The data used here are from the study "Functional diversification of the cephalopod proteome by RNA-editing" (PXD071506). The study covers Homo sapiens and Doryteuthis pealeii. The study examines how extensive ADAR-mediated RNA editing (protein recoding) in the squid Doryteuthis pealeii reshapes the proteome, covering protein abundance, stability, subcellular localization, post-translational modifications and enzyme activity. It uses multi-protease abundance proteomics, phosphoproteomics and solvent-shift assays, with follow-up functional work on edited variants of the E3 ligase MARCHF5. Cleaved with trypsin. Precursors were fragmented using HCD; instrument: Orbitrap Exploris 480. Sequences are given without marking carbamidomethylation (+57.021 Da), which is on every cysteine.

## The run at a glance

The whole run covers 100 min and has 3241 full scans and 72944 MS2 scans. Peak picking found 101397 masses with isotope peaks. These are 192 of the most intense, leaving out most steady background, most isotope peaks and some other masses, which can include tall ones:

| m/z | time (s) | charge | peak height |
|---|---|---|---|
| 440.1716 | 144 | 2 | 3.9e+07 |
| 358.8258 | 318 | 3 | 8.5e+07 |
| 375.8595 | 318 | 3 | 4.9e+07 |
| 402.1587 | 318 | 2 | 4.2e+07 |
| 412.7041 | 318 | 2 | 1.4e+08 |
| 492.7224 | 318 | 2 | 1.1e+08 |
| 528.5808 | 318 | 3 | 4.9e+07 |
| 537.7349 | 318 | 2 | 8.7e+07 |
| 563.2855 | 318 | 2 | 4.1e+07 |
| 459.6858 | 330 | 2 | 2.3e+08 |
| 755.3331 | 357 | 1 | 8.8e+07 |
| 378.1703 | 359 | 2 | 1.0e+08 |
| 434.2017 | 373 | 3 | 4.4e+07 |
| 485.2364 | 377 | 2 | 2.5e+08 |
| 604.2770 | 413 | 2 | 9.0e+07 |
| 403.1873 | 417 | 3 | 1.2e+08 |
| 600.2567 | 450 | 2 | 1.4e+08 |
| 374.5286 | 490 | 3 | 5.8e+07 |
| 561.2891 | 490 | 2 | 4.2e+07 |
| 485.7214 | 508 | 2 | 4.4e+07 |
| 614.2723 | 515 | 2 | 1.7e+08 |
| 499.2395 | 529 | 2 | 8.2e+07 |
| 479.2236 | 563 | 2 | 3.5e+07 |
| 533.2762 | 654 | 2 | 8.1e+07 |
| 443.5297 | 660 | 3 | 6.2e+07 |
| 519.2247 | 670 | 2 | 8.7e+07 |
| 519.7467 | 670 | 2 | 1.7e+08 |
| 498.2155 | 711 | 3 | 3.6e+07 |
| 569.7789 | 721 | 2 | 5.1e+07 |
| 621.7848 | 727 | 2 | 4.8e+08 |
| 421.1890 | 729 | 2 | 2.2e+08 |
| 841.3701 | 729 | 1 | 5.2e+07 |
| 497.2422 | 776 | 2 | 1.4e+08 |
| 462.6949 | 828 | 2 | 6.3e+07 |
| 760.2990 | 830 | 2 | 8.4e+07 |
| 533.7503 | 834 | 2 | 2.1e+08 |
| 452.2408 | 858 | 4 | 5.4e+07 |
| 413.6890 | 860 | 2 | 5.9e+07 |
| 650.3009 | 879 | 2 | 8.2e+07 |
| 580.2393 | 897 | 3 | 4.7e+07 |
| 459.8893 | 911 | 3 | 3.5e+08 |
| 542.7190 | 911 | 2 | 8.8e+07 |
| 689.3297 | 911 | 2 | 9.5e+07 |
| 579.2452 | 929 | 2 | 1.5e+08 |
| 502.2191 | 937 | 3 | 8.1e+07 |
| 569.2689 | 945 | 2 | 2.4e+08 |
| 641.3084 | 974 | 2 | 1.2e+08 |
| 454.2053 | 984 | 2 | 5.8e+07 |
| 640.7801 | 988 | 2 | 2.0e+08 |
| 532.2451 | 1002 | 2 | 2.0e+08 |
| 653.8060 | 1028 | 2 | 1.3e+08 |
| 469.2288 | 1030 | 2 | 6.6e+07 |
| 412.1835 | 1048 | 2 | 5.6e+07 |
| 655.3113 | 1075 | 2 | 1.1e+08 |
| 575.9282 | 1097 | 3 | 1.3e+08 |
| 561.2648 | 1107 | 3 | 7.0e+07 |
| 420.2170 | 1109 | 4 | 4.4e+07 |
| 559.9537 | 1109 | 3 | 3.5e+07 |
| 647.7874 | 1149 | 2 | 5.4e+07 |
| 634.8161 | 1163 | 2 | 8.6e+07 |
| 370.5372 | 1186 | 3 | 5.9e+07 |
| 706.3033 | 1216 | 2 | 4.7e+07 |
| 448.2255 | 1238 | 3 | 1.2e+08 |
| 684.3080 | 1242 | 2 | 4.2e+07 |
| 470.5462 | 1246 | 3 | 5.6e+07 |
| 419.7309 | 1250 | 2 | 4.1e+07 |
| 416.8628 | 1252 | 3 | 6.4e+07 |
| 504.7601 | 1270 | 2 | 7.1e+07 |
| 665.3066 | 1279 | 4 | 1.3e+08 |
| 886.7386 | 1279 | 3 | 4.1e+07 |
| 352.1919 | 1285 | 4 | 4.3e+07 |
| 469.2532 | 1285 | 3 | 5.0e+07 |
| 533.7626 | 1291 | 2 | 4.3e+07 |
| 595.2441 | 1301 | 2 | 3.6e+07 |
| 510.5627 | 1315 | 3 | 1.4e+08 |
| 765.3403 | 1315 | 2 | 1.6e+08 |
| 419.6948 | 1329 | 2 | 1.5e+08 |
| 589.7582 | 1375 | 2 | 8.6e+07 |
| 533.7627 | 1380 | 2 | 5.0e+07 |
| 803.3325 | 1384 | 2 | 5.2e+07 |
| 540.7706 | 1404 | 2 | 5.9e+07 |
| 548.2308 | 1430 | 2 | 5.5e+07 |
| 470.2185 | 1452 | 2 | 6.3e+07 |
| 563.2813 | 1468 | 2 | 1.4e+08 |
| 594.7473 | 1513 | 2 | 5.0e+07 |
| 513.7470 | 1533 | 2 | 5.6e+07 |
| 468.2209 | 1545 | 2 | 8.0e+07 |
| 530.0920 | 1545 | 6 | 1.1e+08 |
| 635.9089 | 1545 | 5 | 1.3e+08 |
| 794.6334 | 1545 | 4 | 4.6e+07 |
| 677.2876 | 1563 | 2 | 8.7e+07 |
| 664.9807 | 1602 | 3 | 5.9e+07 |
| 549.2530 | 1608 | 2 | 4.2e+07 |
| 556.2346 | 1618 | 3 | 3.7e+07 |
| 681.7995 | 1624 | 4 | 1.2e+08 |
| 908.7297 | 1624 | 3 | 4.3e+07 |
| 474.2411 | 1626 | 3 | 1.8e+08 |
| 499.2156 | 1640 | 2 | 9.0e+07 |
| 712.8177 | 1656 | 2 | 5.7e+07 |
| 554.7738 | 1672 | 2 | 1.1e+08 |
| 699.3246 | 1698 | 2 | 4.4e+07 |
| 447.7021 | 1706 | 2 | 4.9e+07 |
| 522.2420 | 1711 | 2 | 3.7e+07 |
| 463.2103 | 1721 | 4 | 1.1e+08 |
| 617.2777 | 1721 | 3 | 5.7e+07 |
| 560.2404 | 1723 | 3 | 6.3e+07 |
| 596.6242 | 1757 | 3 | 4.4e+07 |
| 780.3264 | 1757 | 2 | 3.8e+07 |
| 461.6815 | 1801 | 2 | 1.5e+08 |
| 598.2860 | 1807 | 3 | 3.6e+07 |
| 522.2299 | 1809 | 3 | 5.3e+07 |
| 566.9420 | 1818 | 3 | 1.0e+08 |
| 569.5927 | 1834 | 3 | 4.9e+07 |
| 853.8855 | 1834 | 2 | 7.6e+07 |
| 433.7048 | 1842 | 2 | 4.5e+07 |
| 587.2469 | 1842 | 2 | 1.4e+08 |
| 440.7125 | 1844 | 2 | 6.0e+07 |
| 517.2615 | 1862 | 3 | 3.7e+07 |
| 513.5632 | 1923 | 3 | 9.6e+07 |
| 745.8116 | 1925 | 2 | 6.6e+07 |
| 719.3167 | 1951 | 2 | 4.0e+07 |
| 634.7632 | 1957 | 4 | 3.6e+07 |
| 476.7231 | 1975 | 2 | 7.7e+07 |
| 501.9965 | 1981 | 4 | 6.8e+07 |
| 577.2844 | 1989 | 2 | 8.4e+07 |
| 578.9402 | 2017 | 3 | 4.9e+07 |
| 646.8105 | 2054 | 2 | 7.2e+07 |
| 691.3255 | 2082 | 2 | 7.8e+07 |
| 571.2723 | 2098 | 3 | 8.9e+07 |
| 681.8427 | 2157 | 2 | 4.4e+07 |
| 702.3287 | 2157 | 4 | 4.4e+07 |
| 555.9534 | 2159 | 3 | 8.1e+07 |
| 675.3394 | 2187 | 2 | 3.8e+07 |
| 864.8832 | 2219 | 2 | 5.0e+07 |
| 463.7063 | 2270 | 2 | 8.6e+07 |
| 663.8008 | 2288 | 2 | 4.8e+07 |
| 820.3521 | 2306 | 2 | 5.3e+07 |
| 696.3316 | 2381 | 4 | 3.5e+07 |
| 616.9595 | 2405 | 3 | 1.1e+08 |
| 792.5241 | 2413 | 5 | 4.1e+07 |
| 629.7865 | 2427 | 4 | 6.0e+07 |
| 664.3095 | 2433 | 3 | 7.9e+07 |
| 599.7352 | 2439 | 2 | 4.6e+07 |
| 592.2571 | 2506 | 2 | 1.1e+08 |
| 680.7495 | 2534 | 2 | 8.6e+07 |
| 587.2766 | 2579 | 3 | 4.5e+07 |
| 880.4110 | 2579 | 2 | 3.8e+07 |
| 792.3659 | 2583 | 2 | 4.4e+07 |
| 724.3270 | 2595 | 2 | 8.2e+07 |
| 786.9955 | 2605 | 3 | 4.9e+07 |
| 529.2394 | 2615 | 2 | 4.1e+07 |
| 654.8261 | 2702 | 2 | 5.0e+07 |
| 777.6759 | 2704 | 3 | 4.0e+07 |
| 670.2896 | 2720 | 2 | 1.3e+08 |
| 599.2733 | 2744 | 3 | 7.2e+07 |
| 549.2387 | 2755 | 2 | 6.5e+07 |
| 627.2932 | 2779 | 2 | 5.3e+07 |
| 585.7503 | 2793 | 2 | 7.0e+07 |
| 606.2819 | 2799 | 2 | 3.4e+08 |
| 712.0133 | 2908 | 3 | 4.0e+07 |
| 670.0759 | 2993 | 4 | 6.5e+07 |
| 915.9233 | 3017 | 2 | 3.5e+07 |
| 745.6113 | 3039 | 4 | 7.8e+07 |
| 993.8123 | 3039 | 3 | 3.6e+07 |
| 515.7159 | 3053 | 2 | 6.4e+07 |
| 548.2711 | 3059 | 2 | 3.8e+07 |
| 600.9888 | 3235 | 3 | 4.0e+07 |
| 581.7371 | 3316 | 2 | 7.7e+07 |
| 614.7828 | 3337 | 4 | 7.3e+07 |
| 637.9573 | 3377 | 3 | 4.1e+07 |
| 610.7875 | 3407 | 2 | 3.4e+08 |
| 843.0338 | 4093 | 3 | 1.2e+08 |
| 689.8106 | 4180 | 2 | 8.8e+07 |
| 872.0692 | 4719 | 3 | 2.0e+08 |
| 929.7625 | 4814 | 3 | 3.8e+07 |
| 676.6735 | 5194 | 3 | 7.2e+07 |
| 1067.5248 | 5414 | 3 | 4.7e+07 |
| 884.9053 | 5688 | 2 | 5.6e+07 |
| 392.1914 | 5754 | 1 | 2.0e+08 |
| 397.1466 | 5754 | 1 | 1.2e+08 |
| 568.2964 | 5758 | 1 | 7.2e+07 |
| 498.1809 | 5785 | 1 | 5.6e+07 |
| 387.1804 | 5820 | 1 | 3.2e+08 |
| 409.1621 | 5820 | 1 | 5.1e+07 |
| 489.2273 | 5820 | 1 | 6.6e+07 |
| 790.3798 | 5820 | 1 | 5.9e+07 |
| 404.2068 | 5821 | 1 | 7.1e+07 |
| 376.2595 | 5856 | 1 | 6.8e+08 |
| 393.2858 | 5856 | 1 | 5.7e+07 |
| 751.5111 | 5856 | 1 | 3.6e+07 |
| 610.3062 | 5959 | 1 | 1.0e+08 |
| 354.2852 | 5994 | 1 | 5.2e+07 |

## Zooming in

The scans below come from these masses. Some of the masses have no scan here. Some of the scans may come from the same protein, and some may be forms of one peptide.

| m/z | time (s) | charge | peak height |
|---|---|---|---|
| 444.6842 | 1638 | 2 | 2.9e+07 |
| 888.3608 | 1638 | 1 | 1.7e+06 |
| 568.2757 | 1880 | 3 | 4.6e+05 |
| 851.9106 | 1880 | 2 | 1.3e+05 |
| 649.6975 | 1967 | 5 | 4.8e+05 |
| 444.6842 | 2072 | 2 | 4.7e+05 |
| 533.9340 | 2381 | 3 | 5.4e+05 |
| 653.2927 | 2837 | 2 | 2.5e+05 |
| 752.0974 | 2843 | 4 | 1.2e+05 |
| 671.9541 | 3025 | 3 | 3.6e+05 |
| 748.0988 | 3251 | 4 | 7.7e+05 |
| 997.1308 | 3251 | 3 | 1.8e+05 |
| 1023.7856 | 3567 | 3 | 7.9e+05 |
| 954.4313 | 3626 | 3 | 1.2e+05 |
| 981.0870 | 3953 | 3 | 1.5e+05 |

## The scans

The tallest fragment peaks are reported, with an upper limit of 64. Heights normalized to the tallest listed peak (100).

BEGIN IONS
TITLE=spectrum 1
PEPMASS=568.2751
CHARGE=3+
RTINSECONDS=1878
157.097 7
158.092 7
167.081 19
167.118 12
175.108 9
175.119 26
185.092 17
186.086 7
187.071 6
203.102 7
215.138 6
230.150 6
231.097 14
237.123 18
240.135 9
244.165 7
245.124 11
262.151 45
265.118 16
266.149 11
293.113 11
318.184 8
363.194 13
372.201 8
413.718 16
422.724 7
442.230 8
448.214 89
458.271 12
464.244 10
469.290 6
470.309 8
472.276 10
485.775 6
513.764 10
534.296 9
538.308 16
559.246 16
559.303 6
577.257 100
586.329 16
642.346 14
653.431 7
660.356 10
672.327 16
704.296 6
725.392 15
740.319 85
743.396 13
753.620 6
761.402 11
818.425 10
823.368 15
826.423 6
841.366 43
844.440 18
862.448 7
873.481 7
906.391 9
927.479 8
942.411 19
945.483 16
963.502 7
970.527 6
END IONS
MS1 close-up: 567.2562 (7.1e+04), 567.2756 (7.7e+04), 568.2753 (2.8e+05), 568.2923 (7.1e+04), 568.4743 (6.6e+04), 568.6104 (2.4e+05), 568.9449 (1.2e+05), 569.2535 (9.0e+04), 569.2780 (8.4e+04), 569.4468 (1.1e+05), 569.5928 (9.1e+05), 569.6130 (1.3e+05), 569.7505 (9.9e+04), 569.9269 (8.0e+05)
Peak assignments: 175.12 (y1 +R), 262.15 (y2 +S), 448.21 (y4 +GE), 577.26 (y5 +E), 740.32 (y6 +Y), 841.37 (y7 +T), 942.41 (y8 +T), 230.15 (b2 +KT), 472.28 (b4 +EI), 559.30 (b5 +S), 660.36 (b6 +T), 761.40 (b7 +T), 862.45 (b8 +T), 963.50 (b9 +T), 158.09 (y1-NH3), 245.12 (y2-NH3), 559.25 (y5-H2O), 642.35 (b6-H2O), 743.40 (b7-H2O), 372.20 (b7-H2O^2+), 844.44 (b8-H2O), 422.72 (b8-H2O^2+), 945.48 (b9-H2O), 175.11 (int(TT-CO)), 185.09 (int(TT-H2O)), 187.07 (int(EG)), 203.10 (int(TT)), 231.10 (int(TE)), 237.12 (int(TY-CO)), 265.12 (int(TY)), 293.11 (int(YE))
Match: KTEISTTTTYEGESR [near certain, 99%]
Source protein: Neurofilament protein (NF220, Q25388, Doryteuthis pealeii)

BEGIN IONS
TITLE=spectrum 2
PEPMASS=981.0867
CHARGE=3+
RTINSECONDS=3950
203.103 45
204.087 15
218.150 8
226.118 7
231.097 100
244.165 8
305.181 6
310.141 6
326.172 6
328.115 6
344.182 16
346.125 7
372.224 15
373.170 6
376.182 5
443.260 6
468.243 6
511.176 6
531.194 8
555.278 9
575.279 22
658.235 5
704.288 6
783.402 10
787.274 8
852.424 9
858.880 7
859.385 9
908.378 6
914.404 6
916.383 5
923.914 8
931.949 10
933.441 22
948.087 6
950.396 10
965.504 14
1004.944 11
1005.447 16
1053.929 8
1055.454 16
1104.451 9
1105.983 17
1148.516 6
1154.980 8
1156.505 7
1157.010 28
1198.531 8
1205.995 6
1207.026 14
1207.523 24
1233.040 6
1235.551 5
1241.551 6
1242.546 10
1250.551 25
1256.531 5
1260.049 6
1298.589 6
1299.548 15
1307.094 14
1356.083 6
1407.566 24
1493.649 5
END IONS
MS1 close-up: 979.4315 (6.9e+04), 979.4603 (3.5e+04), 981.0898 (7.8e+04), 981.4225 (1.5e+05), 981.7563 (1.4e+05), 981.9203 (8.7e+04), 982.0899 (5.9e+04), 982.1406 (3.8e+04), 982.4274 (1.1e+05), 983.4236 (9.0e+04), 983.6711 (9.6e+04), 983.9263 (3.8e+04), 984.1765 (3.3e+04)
Peak assignments: 218.15 (y2 +AK), 305.18 (y3 +S), 468.24 (y4 +Y), 555.28 (y5 +S), 1053.93 (y19^2+), 1104.45 (y20^2+ +T), 1154.98 (y21^2+ +T), 1299.55 (y24^2+ +STT), 1356.08 (y25^2+ +I), 231.10 (b2 +TE), 344.18 (b3 +I), 858.88 (y17-H3PO4^2+), 1004.94 (y19-H3PO4^2+), 1055.45 (y20-H3PO4^2+), 1105.98 (y21-H3PO4^2+), 1156.51 (y22-H3PO4^2+), 1207.03 (y23-H3PO4^2+), 1250.55 (y24-H3PO4^2+), 1307.09 (y25-H3PO4^2+), 326.17 (b3-H2O), 203.10 (a2), 859.39 (y17-H3PO4^2+ M+1), 1005.45 (y19-H3PO4^2+ M+1), 1207.52 (y23-H3PO4^2+ M+1)
Match: TEISTTTTYEGESRPSSGMS(ph)GFSYSAK [toss-up, 40%] or TEISTTTTYEGESRPSS(ph)GMSGFSYSAK [long shot, 20%] or TEISTTTTYEGESRPS(ph)SGMSGFSYSAK [long shot, 20%] or TEISTTTTYEGES(ph)RPSSGMSGFSYSAK [long shot, 15%]
Source protein: Neurofilament protein (NF220, Q25388, Doryteuthis pealeii)

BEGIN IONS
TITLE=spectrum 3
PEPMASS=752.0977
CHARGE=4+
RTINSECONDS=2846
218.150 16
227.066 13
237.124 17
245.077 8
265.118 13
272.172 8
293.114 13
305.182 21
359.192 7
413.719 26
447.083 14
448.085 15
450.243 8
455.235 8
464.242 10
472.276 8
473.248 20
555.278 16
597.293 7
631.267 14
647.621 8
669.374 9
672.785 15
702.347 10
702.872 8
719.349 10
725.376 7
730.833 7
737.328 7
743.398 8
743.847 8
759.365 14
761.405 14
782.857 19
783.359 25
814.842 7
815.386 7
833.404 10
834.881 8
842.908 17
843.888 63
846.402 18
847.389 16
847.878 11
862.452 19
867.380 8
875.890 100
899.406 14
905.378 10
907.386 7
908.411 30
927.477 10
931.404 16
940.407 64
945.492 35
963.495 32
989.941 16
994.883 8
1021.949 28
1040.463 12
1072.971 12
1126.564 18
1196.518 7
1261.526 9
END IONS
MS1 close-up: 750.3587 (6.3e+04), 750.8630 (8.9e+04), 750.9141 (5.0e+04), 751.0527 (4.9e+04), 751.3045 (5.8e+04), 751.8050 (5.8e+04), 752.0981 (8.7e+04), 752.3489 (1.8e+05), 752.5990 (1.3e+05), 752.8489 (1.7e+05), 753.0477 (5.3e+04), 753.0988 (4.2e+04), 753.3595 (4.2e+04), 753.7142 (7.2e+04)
Against scan 1, the neutral mass is about 1302.56 Da heavier. Recurring here: scan 1's b4, b7, b8 and b9.
Peak assignments: 218.15 (y2 +AK), 305.18 (y3 +S), 555.28 (y5 +SY), 702.35 (y6 +F), 759.37 (y7 +G), 846.40 (y8 +S), 782.86 (y15^2+), 875.89 (y17^2+ +GE), 940.41 (y18^2+ +E), 1021.95 (y19^2+ +Y), 359.19 (b3 +KTE), 472.28 (b4 +I), 761.41 (b7 +STT), 862.45 (b8 +T), 963.50 (b9 +T), 1126.56 (b10 +Y), 842.91 (b15^2+), 730.83 (y14-NH3^2+), 843.89 (y17-CH4SO^2+), 867.38 (y17-NH3^2+), 908.41 (y18-CH4SO^2+), 931.40 (y18-H2O^2+), 989.94 (y19-CH4SO^2+), 743.40 (b7-H2O), 945.49 (b9-H2O), 473.25 (b9-H2O^2+), 237.12 (int(TY-CO)), 265.12 (int(TY)), 293.11 (int(YE)), 783.36 (y15^2+ M+1)
Match: KTEISTTTTYEGESRPSSGM(ox)SGFSYSAK [near certain, 99%]
Source protein: Neurofilament protein (NF220, Q25388, Doryteuthis pealeii)

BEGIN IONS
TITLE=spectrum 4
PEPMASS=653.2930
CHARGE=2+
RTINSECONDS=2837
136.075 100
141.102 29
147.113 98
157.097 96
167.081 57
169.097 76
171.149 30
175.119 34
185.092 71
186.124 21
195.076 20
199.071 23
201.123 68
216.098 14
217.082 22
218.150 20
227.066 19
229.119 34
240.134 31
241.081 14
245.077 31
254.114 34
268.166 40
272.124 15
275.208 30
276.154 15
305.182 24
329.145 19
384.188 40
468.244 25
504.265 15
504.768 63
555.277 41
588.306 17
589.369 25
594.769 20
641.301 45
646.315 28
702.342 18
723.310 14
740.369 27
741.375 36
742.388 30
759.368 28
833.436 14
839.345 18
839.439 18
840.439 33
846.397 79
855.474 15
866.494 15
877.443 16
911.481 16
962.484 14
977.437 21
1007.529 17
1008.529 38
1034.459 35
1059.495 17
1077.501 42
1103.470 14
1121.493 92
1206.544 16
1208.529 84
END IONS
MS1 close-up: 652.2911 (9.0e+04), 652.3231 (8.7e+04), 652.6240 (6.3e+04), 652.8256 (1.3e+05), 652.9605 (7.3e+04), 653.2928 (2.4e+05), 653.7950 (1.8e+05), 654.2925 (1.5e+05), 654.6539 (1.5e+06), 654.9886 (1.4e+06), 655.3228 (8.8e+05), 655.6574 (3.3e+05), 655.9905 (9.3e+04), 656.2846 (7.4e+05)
Against scan 3, the neutral mass is about 1699.79 Da lighter. The peaks in common include scan 3's y2, y3, y5, y6, y7 and y8.
Peak assignments: 147.11 (y1 +K), 218.15 (y2 +A), 305.18 (y3 +S), 468.24 (y4 +Y), 555.28 (y5 +S), 702.34 (y6 +F), 759.37 (y7 +G), 846.40 (y8 +S), 977.44 (y9 +M), 1034.46 (y10 +G), 1121.49 (y11 +S), 1208.53 (y12 +S), 185.09 (b2 +PS), 272.12 (b3 +S), 329.15 (b4 +G), 201.12 (y2-NH3), 167.08 (b2-H2O), 254.11 (b3-H2O), 157.10 (a2), 136.08 (immonium Y)
Match: PSSGMSGFSYSAK [near certain, 99%]
Source protein: Neurofilament protein (NF220, Q25388, Doryteuthis pealeii)

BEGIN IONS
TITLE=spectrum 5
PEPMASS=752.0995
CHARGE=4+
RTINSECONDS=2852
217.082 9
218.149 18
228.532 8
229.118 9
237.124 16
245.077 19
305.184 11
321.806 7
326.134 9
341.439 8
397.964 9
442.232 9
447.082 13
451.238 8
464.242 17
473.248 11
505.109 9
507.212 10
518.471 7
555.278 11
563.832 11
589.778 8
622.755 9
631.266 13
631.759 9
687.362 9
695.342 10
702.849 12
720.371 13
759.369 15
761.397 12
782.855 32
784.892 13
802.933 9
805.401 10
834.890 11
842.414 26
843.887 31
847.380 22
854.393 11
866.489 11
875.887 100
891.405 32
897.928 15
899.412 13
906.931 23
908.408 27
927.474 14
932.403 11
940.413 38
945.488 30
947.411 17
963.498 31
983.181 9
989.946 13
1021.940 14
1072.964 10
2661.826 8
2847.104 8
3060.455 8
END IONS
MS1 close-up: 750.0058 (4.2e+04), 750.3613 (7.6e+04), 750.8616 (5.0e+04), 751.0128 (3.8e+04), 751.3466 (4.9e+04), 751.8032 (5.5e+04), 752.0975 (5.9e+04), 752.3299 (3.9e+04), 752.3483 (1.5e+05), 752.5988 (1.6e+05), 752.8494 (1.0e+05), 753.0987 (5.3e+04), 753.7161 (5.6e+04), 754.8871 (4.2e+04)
The same precursor as scan 3 and at about the same time. Shared peaks include scan 3's y2, y3, y5, y7, y15^2+, y17^2+, y18^2+ and y19^2+.
Peak assignments: 218.15 (y2 +AK), 305.18 (y3 +S), 555.28 (y5 +SY), 759.37 (y7 +GF), 782.86 (y15^2+), 847.38 (y16^2+ +E), 875.89 (y17^2+ +G), 940.41 (y18^2+ +E), 1021.94 (y19^2+ +Y), 761.40 (b7), 963.50 (b9 +TT), 843.89 (y17-CH4SO^2+), 908.41 (y18-CH4SO^2+), 989.95 (y19-CH4SO^2+), 945.49 (b9-H2O), 473.25 (b9-H2O^2+)
Match: KTEISTTTTYEGESRPSSGM(ox)SGFSYSAK [very likely, 90%]
Source protein: Neurofilament protein (NF220, Q25388, Doryteuthis pealeii)

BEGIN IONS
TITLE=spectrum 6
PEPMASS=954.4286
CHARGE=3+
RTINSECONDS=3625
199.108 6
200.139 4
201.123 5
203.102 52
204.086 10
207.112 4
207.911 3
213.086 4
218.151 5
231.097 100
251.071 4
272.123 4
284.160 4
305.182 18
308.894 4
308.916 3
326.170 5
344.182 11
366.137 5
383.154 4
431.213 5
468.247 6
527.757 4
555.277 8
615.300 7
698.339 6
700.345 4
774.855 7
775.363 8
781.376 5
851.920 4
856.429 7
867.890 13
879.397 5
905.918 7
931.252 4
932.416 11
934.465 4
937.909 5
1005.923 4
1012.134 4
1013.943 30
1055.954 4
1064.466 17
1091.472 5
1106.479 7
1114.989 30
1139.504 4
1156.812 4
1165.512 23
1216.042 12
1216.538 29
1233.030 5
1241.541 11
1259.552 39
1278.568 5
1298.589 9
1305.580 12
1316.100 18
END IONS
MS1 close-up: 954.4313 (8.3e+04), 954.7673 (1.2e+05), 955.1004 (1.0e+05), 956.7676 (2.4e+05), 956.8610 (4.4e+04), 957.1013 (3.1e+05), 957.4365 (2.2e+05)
Compared with scan 4, the neutral mass is about 1555.69 Da heavier. Shared peaks include scan 4's y2, y3, y4 and y5.
Peak assignments: 218.15 (y2 +AK), 305.18 (y3 +S), 468.25 (y4 +Y), 555.28 (y5 +S), 1305.58 (y13), 774.86 (y15^2+ +SR), 867.89 (y17^2+ +GE), 932.42 (y18^2+ +E), 1013.94 (y19^2+ +Y), 1064.47 (y20^2+ +T), 1114.99 (y21^2+ +T), 1165.51 (y22^2+ +T), 1216.04 (y23^2+ +T), 1259.55 (y24^2+ +S), 1316.10 (y25^2+ +I), 231.10 (b2 +TE), 344.18 (b3 +I), 431.21 (b4 +S), 200.14 (y2-H2O), 201.12 (y2-NH3), 1055.95 (y20-NH3^2+), 1106.48 (y21-NH3^2+), 213.09 (b2-H2O), 326.17 (b3-H2O), 615.30 (b6-H2O), 203.10 (a2), 272.12 (int(PSS)), 775.36 (y15^2+ M+1), 1216.54 (y23^2+ M+1)
Match: TEISTTTTYEGESRPSSGMSGFSYSAK [near certain, 99%]
Source protein: Neurofilament protein (NF220, Q25388, Doryteuthis pealeii)

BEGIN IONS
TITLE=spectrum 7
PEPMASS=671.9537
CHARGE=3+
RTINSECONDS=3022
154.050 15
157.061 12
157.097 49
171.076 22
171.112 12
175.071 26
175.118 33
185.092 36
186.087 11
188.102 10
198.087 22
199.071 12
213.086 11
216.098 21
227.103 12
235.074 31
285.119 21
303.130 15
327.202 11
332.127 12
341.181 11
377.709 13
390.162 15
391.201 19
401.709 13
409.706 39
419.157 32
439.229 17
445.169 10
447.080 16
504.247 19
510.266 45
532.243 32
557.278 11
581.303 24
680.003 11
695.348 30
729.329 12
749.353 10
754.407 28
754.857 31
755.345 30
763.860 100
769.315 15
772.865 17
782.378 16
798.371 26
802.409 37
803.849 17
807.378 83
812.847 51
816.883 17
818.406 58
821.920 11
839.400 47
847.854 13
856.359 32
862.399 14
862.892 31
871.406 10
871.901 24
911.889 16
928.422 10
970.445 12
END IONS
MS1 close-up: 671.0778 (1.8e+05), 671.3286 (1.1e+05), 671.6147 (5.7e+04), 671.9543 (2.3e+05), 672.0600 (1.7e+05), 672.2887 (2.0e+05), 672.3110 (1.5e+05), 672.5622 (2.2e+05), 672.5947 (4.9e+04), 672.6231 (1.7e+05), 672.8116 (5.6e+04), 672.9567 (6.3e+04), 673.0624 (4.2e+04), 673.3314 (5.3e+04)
Peak assignments: 175.12 (y1 +R), 439.23 (y3 +YT), 510.27 (y4 +A), 581.30 (y5 +A), 695.35 (y6 +N), 782.38 (y7 +S), 839.40 (y8 +G), 970.45 (y9 +M), 812.85 (y14^2+), 856.36 (y15^2+ +S), 175.07 (b2 +SS), 303.13 (b3 +Q), 390.16 (b4 +S), 763.86 (y14-H3PO4^2+), 803.85 (y14-H2O^2+), 807.38 (y15-H3PO4^2+), 847.85 (y15-NH3^2+), 871.41 (y16-H3PO4^2+), 911.89 (y16-NH3^2+), 157.06 (b2-H2O), 285.12 (b3-H2O), 157.10 (int(SP-CO)), 185.09 (int(SP)), 186.09 (int(NA)), 188.10 (int(SQ-CO)), 198.09 (int(SQ-H2O)), 216.10 (int(SQ))
Match: SSQSPFRSS(ph)MGSNAAYTR [toss-up, 50%] or SSQSPFRS(ph)SMGSNAAYTR [toss-up, 45%]
Source protein: Neurofilament protein (NF220, Q25388, Doryteuthis pealeii)

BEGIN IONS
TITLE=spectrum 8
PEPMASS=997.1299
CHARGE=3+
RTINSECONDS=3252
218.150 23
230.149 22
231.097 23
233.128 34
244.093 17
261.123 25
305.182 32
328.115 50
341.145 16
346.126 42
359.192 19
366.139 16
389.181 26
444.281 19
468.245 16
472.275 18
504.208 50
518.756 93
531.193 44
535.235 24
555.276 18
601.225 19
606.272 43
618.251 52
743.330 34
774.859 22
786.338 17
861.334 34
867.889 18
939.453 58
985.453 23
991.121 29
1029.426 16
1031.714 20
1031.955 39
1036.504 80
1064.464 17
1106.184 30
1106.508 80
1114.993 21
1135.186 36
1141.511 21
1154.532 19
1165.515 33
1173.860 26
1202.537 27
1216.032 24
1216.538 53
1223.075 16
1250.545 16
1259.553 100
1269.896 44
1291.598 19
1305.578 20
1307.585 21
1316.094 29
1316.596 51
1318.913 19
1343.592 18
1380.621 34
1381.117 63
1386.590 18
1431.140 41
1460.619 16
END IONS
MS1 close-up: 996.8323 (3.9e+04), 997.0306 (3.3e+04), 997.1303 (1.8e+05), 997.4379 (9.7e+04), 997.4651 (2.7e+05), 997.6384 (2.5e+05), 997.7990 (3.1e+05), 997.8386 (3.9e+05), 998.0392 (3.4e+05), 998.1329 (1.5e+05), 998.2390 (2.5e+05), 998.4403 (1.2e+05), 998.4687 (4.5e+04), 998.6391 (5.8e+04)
Compared with scan 3, the neutral mass is about 15.99 Da lighter. Recurring here: scan 3's b3, b4, y2, y3 and y5. Shifted by that mass, divided by the ion's charge: that scan's y15^2+ to 774.86, y17^2+ to 867.89.
Peak assignments: 218.15 (y2 +AK), 305.18 (y3 +S), 468.25 (y4 +Y), 555.28 (y5 +S), 1305.58 (y13), 774.86 (y15^2+ +SR), 867.89 (y17^2+ +GE), 1064.46 (y20^2+ +TYE), 1114.99 (y21^2+ +T), 1165.52 (y22^2+ +T), 1216.03 (y23^2+ +T), 1259.55 (y24^2+ +S), 1316.09 (y25^2+ +I), 1380.62 (y26^2+ +E), 1431.14 (y27^2+ +T), 230.15 (b2 +KT), 359.19 (b3 +E), 472.28 (b4 +I), 1250.55 (y24-H2O^2+), 1307.59 (y25-NH3^2+), 444.28 (a4), 991.12 (precursor-H2O^3+), 1216.54 (y23^2+ M+1), 1316.60 (y25^2+ M+1), 1381.12 (y26^2+ M+1)
Match: KTEISTTTTYEGESRPSSGMSGFSYSAK [near certain, 99%]
Source protein: Neurofilament protein (NF220, Q25388, Doryteuthis pealeii)

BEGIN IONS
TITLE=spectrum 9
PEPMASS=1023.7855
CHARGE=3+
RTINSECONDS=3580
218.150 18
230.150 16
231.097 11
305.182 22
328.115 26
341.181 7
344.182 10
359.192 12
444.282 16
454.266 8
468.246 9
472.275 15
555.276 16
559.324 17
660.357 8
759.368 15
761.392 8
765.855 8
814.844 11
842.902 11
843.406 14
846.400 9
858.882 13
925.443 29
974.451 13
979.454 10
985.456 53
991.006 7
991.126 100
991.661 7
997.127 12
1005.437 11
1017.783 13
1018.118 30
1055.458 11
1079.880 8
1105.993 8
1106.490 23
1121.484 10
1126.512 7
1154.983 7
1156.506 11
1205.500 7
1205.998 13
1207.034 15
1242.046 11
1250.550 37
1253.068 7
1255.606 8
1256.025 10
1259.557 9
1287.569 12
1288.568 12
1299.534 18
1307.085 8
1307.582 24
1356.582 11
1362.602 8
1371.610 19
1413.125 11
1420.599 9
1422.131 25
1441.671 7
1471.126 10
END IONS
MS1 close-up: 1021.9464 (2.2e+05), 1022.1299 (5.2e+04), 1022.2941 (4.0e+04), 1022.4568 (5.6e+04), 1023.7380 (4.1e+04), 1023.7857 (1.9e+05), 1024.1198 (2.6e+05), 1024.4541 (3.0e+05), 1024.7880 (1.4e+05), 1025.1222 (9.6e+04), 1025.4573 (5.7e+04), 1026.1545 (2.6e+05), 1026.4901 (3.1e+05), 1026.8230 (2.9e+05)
Relative to scan 8, the neutral mass is about 79.97 Da heavier. Recurring here: scan 8's b2, b3, b4, y2, y3, y4 and y5. Shifted by that mass, divided by the ion's charge: that scan's y15^2+ to 814.84, y21^2+ to 1154.98, y22^2+ to 1205.50, y23^2+ to 1256.03, y24^2+ to 1299.53.
Peak assignments: 218.15 (y2 +AK), 305.18 (y3 +S), 468.25 (y4 +Y), 555.28 (y5 +S), 759.37 (y7 +GF), 846.40 (y8 +S), 1121.48 (y11 +SGM), 814.84 (y15^2+), 1154.98 (y21^2+), 1205.50 (y22^2+ +T), 1256.03 (y23^2+ +T), 1299.53 (y24^2+ +S), 1420.60 (y26^2+ +EI), 1471.13 (y27^2+ +T), 230.15 (b2 +KT), 359.19 (b3 +E), 472.28 (b4 +I), 660.36 (b6 +ST), 1255.61 (b11), 1441.67 (b13 +GE), 842.90 (b15^2+ +SR), 1287.57 (y13-H3PO4), 765.86 (y15-H3PO4^2+), 858.88 (y17-H3PO4^2+), 1055.46 (y20-H3PO4^2+), 1105.99 (y21-H3PO4^2+), 1156.51 (y22-H3PO4^2+), 1207.03 (y23-H3PO4^2+), 1250.55 (y24-H3PO4^2+), 1307.09 (y25-H3PO4^2+), 1371.61 (y26-H3PO4^2+), 1422.13 (y27-H3PO4^2+), 341.18 (b3-H2O), 454.27 (b4-H2O), 1413.13 (b27-H3PO4^2+), 444.28 (a4), 991.13 (precursor-H3PO4^3+), 1017.78 (precursor-H2O^3+), 1018.12 (precursor-NH3^3+), 231.10 (int(TE)), 344.18 (int(TEI)), 843.41 (b15^2+ M+1), 1206.00 (y22^2+ M+1), 1288.57 (y13-H3PO4 M+1), 1307.58 (y25-H3PO4^2+ M+1)
Match: KTEISTTTTYEGESRPS(ph)SGMSGFSYSAK [likely, 75%] or KTEISTTTTYEGESRPSS(ph)GMSGFSYSAK [long shot, 20%] or KTEISTTTTYEGES(ph)RPSSGMSGFSYSAK [long shot, 5%]
Source protein: Neurofilament protein (NF220, Q25388, Doryteuthis pealeii)

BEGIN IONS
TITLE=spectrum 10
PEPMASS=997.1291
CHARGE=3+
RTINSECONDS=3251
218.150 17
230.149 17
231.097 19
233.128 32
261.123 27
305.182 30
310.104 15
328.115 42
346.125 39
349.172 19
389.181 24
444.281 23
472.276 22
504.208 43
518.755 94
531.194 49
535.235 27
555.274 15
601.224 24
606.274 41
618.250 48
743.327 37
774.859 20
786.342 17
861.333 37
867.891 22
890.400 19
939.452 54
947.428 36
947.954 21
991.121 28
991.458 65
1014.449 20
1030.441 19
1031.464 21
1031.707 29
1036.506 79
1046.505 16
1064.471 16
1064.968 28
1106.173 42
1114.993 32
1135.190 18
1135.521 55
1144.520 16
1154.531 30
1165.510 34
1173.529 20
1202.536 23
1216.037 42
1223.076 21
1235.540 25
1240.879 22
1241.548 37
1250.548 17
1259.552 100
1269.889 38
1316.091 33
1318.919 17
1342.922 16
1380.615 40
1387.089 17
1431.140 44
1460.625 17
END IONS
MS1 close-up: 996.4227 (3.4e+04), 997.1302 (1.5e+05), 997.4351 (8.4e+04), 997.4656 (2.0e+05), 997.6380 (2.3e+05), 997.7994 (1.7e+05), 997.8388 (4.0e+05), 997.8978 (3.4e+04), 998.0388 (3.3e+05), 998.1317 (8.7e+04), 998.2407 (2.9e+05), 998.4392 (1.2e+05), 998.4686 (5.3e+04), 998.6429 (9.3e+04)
The same precursor as scan 8 and at about the same time. Recurring here: scan 8's y20^2+, y21^2+, y22^2+, y23^2+, y24^2+, y25^2+, y26^2+ and y27^2+.
Peak assignments: 218.15 (y2 +AK), 305.18 (y3 +S), 555.27 (y5 +SY), 774.86 (y15^2+), 867.89 (y17^2+ +GE), 1064.47 (y20^2+ +TYE), 1114.99 (y21^2+ +T), 1165.51 (y22^2+ +T), 1216.04 (y23^2+ +T), 1259.55 (y24^2+ +S), 1316.09 (y25^2+ +I), 1380.62 (y26^2+ +E), 1431.14 (y27^2+ +T), 230.15 (b2 +KT), 472.28 (b4 +EI), 1144.52 (b22^2+), 1250.55 (y24-H2O^2+), 1135.52 (b22-H2O^2+), 444.28 (a4), 991.12 (precursor-H2O^3+), 991.46 (precursor-NH3^3+), 1064.97 (y20^2+ M+1)
Match: KTEISTTTTYEGESRPSSGMSGFSYSAK [near certain, 99%]
Source protein: Neurofilament protein (NF220, Q25388, Doryteuthis pealeii)

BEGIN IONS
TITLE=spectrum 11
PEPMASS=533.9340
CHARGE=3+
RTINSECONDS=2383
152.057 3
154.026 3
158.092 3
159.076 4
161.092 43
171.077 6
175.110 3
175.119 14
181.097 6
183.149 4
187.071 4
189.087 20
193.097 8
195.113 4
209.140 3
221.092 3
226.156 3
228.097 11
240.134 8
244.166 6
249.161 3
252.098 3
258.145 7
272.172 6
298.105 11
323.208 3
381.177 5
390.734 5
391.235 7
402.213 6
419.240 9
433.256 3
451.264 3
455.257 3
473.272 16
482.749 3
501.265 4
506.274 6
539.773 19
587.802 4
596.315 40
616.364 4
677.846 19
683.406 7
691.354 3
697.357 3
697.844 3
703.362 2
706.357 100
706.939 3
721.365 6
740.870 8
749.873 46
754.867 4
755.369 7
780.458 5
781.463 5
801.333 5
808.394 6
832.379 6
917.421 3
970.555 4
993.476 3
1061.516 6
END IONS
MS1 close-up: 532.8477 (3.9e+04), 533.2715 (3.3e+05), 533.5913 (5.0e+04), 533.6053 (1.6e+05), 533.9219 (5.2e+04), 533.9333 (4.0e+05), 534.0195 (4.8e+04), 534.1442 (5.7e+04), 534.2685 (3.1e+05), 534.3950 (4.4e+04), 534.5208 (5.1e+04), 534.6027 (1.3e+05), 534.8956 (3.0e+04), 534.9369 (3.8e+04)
Peak assignments: 175.12 (y1 +R), 419.24 (y3 +PF), 506.27 (y4 +S), 721.37 (y6 +SQ), 808.39 (y7 +S), 482.75 (y8^2+ +R), 539.77 (y9^2+ +N), 596.32 (y10^2+ +I), 677.85 (y11^2+ +Y), 706.36 (y12^2+ +G), 749.87 (y13^2+ +S), 189.09 (b2 +TS), 158.09 (y1-NH3), 402.21 (y3-NH3), 1061.52 (y9-NH3), 587.80 (y10-NH3^2+), 697.36 (y12-H2O^2+), 697.84 (y12-NH3^2+), 740.87 (y13-H2O^2+), 171.08 (b2-H2O), 228.10 (b3-H2O), 161.09 (a2), 193.10 (int(GY-CO)), 221.09 (int(GY))
Match: TSGYINRSSQSPFR [near certain, 99%]
Source protein: Neurofilament protein (NF220, Q25388, Doryteuthis pealeii)

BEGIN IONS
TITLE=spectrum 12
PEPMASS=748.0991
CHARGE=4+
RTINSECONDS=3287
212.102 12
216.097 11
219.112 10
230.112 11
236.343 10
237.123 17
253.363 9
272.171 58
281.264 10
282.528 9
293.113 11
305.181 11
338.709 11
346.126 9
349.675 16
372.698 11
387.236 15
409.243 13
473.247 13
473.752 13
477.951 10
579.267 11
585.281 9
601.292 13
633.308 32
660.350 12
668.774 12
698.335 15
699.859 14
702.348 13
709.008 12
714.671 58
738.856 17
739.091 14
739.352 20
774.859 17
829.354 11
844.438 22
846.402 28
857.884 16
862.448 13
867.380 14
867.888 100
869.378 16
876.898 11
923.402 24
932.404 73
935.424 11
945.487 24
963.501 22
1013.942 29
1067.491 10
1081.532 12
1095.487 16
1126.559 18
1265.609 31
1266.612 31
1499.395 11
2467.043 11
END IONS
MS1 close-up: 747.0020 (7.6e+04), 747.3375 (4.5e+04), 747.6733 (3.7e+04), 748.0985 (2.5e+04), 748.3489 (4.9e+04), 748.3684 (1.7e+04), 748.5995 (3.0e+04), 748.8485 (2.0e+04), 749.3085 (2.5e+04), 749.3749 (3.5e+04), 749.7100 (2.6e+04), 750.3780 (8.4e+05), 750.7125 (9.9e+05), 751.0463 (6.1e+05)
Same neutral mass as scan 8, in a different charge state. The peaks in common include scan 8's y3, y15^2+ and y17^2+.
Peak assignments: 305.18 (y3 +SAK), 702.35 (y6 +FSY), 846.40 (y8 +SG), 774.86 (y15^2+), 867.89 (y17^2+ +GE), 932.40 (y18^2+ +E), 1013.94 (y19^2+ +Y), 660.35 (b6), 862.45 (b8 +TT), 963.50 (b9 +T), 1126.56 (b10 +Y), 923.40 (y18-H2O^2+), 372.70 (b7-NH3^2+), 844.44 (b8-H2O), 945.49 (b9-H2O), 473.25 (b9-H2O^2+), 473.75 (b9-H2O^2+ M+1)
Match: KTEISTTTTYEGESRPSSGMSGFSYSAK [very likely, 90%]
Source protein: Neurofilament protein (NF220, Q25388, Doryteuthis pealeii)

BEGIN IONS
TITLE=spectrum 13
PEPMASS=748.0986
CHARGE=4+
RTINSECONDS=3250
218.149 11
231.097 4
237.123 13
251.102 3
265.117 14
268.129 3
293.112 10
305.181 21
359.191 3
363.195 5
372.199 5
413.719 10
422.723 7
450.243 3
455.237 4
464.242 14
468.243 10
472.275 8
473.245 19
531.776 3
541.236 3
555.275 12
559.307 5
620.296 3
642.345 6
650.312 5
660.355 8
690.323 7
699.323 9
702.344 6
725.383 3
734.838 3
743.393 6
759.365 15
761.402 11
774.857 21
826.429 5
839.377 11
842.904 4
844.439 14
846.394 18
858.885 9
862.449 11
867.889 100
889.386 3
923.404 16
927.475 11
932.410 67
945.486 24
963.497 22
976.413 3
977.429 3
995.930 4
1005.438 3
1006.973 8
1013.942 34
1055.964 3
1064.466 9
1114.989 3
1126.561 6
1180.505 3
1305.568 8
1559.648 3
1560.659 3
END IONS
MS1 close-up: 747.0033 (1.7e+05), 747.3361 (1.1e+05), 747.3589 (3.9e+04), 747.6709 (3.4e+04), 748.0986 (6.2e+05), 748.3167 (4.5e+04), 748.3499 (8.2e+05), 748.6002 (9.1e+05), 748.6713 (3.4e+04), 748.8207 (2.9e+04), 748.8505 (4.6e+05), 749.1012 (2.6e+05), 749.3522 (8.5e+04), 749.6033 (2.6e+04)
Same neutral mass as scan 10, in a different charge state and at about the same time. The peaks in common include that scan's b4, y2, y3, y5, y15^2+, y17^2+, y20^2+ and y21^2+.
Peak assignments: 218.15 (y2 +AK), 305.18 (y3 +S), 468.24 (y4 +Y), 555.28 (y5 +S), 702.34 (y6 +F), 759.37 (y7 +G), 846.39 (y8 +S), 977.43 (y9 +M), 1305.57 (y13), 774.86 (y15^2+ +SR), 839.38 (y16^2+ +E), 867.89 (y17^2+ +G), 932.41 (y18^2+ +E), 1013.94 (y19^2+ +Y), 1064.47 (y20^2+ +T), 1114.99 (y21^2+ +T), 359.19 (b3 +KTE), 472.28 (b4 +I), 559.31 (b5 +S), 660.36 (b6 +T), 761.40 (b7 +T), 862.45 (b8 +T), 963.50 (b9 +T), 1126.56 (b10 +Y), 842.90 (b15^2+), 1006.97 (b19^2+), 858.89 (y17-H2O^2+), 923.40 (y18-H2O^2+), 642.35 (b6-H2O), 743.39 (b7-H2O), 372.20 (b7-H2O^2+), 844.44 (b8-H2O), 422.72 (b8-H2O^2+), 945.49 (b9-H2O), 473.25 (b9-H2O^2+), 231.10 (int(TE)), 237.12 (int(TY-CO)), 251.10 (int(SY)), 265.12 (int(TY)), 293.11 (int(YE))
Match: KTEISTTTTYEGESRPSSGMSGFSYSAK [near certain, 99%]
Source protein: Neurofilament protein (NF220, Q25388, Doryteuthis pealeii)

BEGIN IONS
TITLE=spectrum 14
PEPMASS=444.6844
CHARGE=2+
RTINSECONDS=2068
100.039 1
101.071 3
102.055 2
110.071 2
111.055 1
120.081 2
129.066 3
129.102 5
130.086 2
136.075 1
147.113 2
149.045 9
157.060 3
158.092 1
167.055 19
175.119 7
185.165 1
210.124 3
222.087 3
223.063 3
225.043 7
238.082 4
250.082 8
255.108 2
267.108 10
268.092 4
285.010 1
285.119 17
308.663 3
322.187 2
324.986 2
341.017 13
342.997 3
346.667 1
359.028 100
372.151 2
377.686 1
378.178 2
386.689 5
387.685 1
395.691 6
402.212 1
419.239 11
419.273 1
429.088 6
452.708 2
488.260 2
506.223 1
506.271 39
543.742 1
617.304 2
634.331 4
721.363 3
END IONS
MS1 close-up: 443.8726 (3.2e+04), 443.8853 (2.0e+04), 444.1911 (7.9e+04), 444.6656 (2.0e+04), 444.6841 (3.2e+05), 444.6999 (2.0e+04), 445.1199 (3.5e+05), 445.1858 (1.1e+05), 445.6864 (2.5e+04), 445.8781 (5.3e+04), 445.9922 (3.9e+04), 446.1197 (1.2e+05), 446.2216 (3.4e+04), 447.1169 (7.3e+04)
Compared with scan 11, this peptide measures about 711.43 Da lighter. The peaks in common include scan 11's y1, y3, y4 and y6.
Peak assignments: 175.12 (y1 +R), 322.19 (y2 +F), 419.24 (y3 +P), 506.27 (y4 +S), 634.33 (y5 +Q), 721.36 (y6 +S), 158.09 (y1-NH3), 402.21 (y3-NH3), 488.26 (y4-H2O), 617.30 (y5-NH3), 308.66 (y5-H2O^2+), 157.06 (b2-H3PO4), 285.12 (b3-H3PO4), 372.15 (b4-H3PO4), 395.69 (precursor-H3PO4^2+), 101.07 (immonium Q), 120.08 (immonium F)
Match: S(ph)SQSPFR [very likely, 90%] or SS(ph)QSPFR [long shot, 10%]
Source protein: Neurofilament protein (NF220, Q25388, Doryteuthis pealeii)

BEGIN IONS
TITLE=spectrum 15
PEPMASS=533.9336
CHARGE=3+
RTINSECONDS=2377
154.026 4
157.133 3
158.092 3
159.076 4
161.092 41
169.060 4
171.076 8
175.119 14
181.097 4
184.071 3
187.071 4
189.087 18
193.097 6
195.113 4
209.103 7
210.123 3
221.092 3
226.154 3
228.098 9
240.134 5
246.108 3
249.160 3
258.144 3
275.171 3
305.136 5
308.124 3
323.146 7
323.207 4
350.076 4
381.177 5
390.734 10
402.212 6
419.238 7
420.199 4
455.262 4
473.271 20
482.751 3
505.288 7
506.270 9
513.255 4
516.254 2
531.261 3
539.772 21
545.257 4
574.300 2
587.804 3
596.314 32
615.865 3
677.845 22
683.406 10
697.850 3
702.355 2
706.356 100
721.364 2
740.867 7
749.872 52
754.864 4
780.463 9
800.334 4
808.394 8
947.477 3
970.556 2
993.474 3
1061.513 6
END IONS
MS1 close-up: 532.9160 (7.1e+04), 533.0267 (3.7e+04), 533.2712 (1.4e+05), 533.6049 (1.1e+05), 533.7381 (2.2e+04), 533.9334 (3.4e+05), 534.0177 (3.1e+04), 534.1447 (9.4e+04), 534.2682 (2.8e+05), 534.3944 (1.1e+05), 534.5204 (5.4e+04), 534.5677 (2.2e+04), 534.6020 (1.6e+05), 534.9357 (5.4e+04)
Same precursor as scan 11 and at about the same time. The peaks in common include scan 11's y6, y7, y8^2+, y9^2+, y10^2+, y11^2+, y12^2+ and y13^2+.
Peak assignments: 175.12 (y1 +R), 419.24 (y3 +PF), 210.12 (y3^2+), 506.27 (y4 +S), 721.36 (y6 +SQ), 808.39 (y7 +S), 482.75 (y8^2+ +R), 539.77 (y9^2+ +N), 596.31 (y10^2+ +I), 677.85 (y11^2+ +Y), 706.36 (y12^2+ +G), 749.87 (y13^2+ +S), 189.09 (b2 +TS), 246.11 (b3 +G), 158.09 (y1-NH3), 402.21 (y3-NH3), 947.48 (y8-NH3), 1061.51 (y9-NH3), 531.26 (y9-NH3^2+), 587.80 (y10-NH3^2+), 697.85 (y12-NH3^2+), 740.87 (y13-H2O^2+), 171.08 (b2-H2O), 228.10 (b3-H2O), 161.09 (a2), 193.10 (int(GY-CO)), 221.09 (int(GY)), 308.12 (int(SGY))
Match: TSGYINRSSQSPFR [near certain, 99%]
Source protein: Neurofilament protein (NF220, Q25388, Doryteuthis pealeii)

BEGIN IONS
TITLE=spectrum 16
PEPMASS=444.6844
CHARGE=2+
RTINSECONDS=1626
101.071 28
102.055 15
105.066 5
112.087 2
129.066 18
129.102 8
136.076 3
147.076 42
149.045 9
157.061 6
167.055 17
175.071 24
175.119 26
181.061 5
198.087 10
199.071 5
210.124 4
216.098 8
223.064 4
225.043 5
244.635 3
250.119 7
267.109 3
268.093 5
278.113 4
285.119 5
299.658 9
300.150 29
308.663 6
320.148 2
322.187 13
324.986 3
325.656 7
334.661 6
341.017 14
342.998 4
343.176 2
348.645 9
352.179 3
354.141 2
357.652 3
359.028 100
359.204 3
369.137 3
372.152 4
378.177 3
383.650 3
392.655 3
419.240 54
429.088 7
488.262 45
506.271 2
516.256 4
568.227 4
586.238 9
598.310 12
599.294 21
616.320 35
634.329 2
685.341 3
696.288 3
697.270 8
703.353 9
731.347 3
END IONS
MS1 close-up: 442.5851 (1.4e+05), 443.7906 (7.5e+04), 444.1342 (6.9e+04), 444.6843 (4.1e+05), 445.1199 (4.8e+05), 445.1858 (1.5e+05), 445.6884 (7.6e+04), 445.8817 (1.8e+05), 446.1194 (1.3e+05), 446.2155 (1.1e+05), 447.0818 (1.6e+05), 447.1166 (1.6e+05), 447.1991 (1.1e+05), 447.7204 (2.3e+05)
The same precursor as scan 14, but 7 min earlier. A modification may sit on another residue here, which would move the fragments between the two sites. Recurring here: that scan's y1, y2 and y3.
Peak assignments: 175.12 (y1 +R), 322.19 (y2 +F), 419.24 (y3 +P), 586.24 (y4 +S(ph)), 357.65 (y5^2+ +Q), 175.07 (b2 +SS), 488.26 (y4-H3PO4), 568.23 (y4-H2O), 244.64 (y4-H3PO4^2+), 616.32 (y5-H3PO4), 696.29 (y5-H2O), 697.27 (y5-NH3), 308.66 (y5-H3PO4^2+), 348.65 (y5-H2O^2+), 703.35 (y6-H3PO4), 352.18 (y6-H3PO4^2+), 392.66 (y6-NH3^2+), 157.06 (b2-H2O), 285.12 (b3-H2O), 372.15 (b4-H3PO4), 147.08 (a2), 198.09 (int(SQ-H2O)), 216.10 (int(SQ)), 101.07 (immonium Q), 112.09 (immonium R-NH3)
Match: SSQS(ph)PFR [near certain, 99%]
Source protein: Neurofilament protein (NF220, Q25388, Doryteuthis pealeii)

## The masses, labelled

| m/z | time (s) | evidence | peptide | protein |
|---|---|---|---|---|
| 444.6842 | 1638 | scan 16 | SSQS(ph)PFR | NF220 |
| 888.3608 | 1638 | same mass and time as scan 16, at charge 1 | SSQS(ph)PFR | NF220 |
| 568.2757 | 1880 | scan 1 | KTEISTTTTYEGESR | NF220 |
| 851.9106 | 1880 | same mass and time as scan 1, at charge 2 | KTEISTTTTYEGESR | NF220 |
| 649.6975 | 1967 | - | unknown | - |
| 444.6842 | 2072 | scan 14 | S(ph)SQSPFR (site uncertain) | NF220 |
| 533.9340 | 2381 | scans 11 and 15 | TSGYINRSSQSPFR | NF220 |
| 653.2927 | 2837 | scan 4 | PSSGMSGFSYSAK | NF220 |
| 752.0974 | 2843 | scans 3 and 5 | KTEISTTTTYEGESRPSSGM(ox)SGFSYSAK | NF220 |
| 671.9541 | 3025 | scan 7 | SSQSPFRSS(ph)MGSNAAYTR (site uncertain) | NF220 |
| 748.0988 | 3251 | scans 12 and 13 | KTEISTTTTYEGESRPSSGMSGFSYSAK | NF220 |
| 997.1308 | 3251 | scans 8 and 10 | KTEISTTTTYEGESRPSSGMSGFSYSAK | NF220 |
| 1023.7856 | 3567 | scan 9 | KTEISTTTTYEGESRPS(ph)SGMSGFSYSAK (site uncertain) | NF220 |
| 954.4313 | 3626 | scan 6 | TEISTTTTYEGESRPSSGMSGFSYSAK | NF220 |
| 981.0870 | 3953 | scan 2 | TEISTTTTYEGESRPSSGMS(ph)GFSYSAK (site uncertain) | NF220 |

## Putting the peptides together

- Scans 1, 2, 3, 4, 5, 6, 7, 8, 9, 10, 11, 12, 13, 14, 15 and 16: 7 peptides of Neurofilament protein (NF220, Q25388, Doryteuthis pealeii). These scans cover residues 7-34 and 39-63 of its 1200 residues.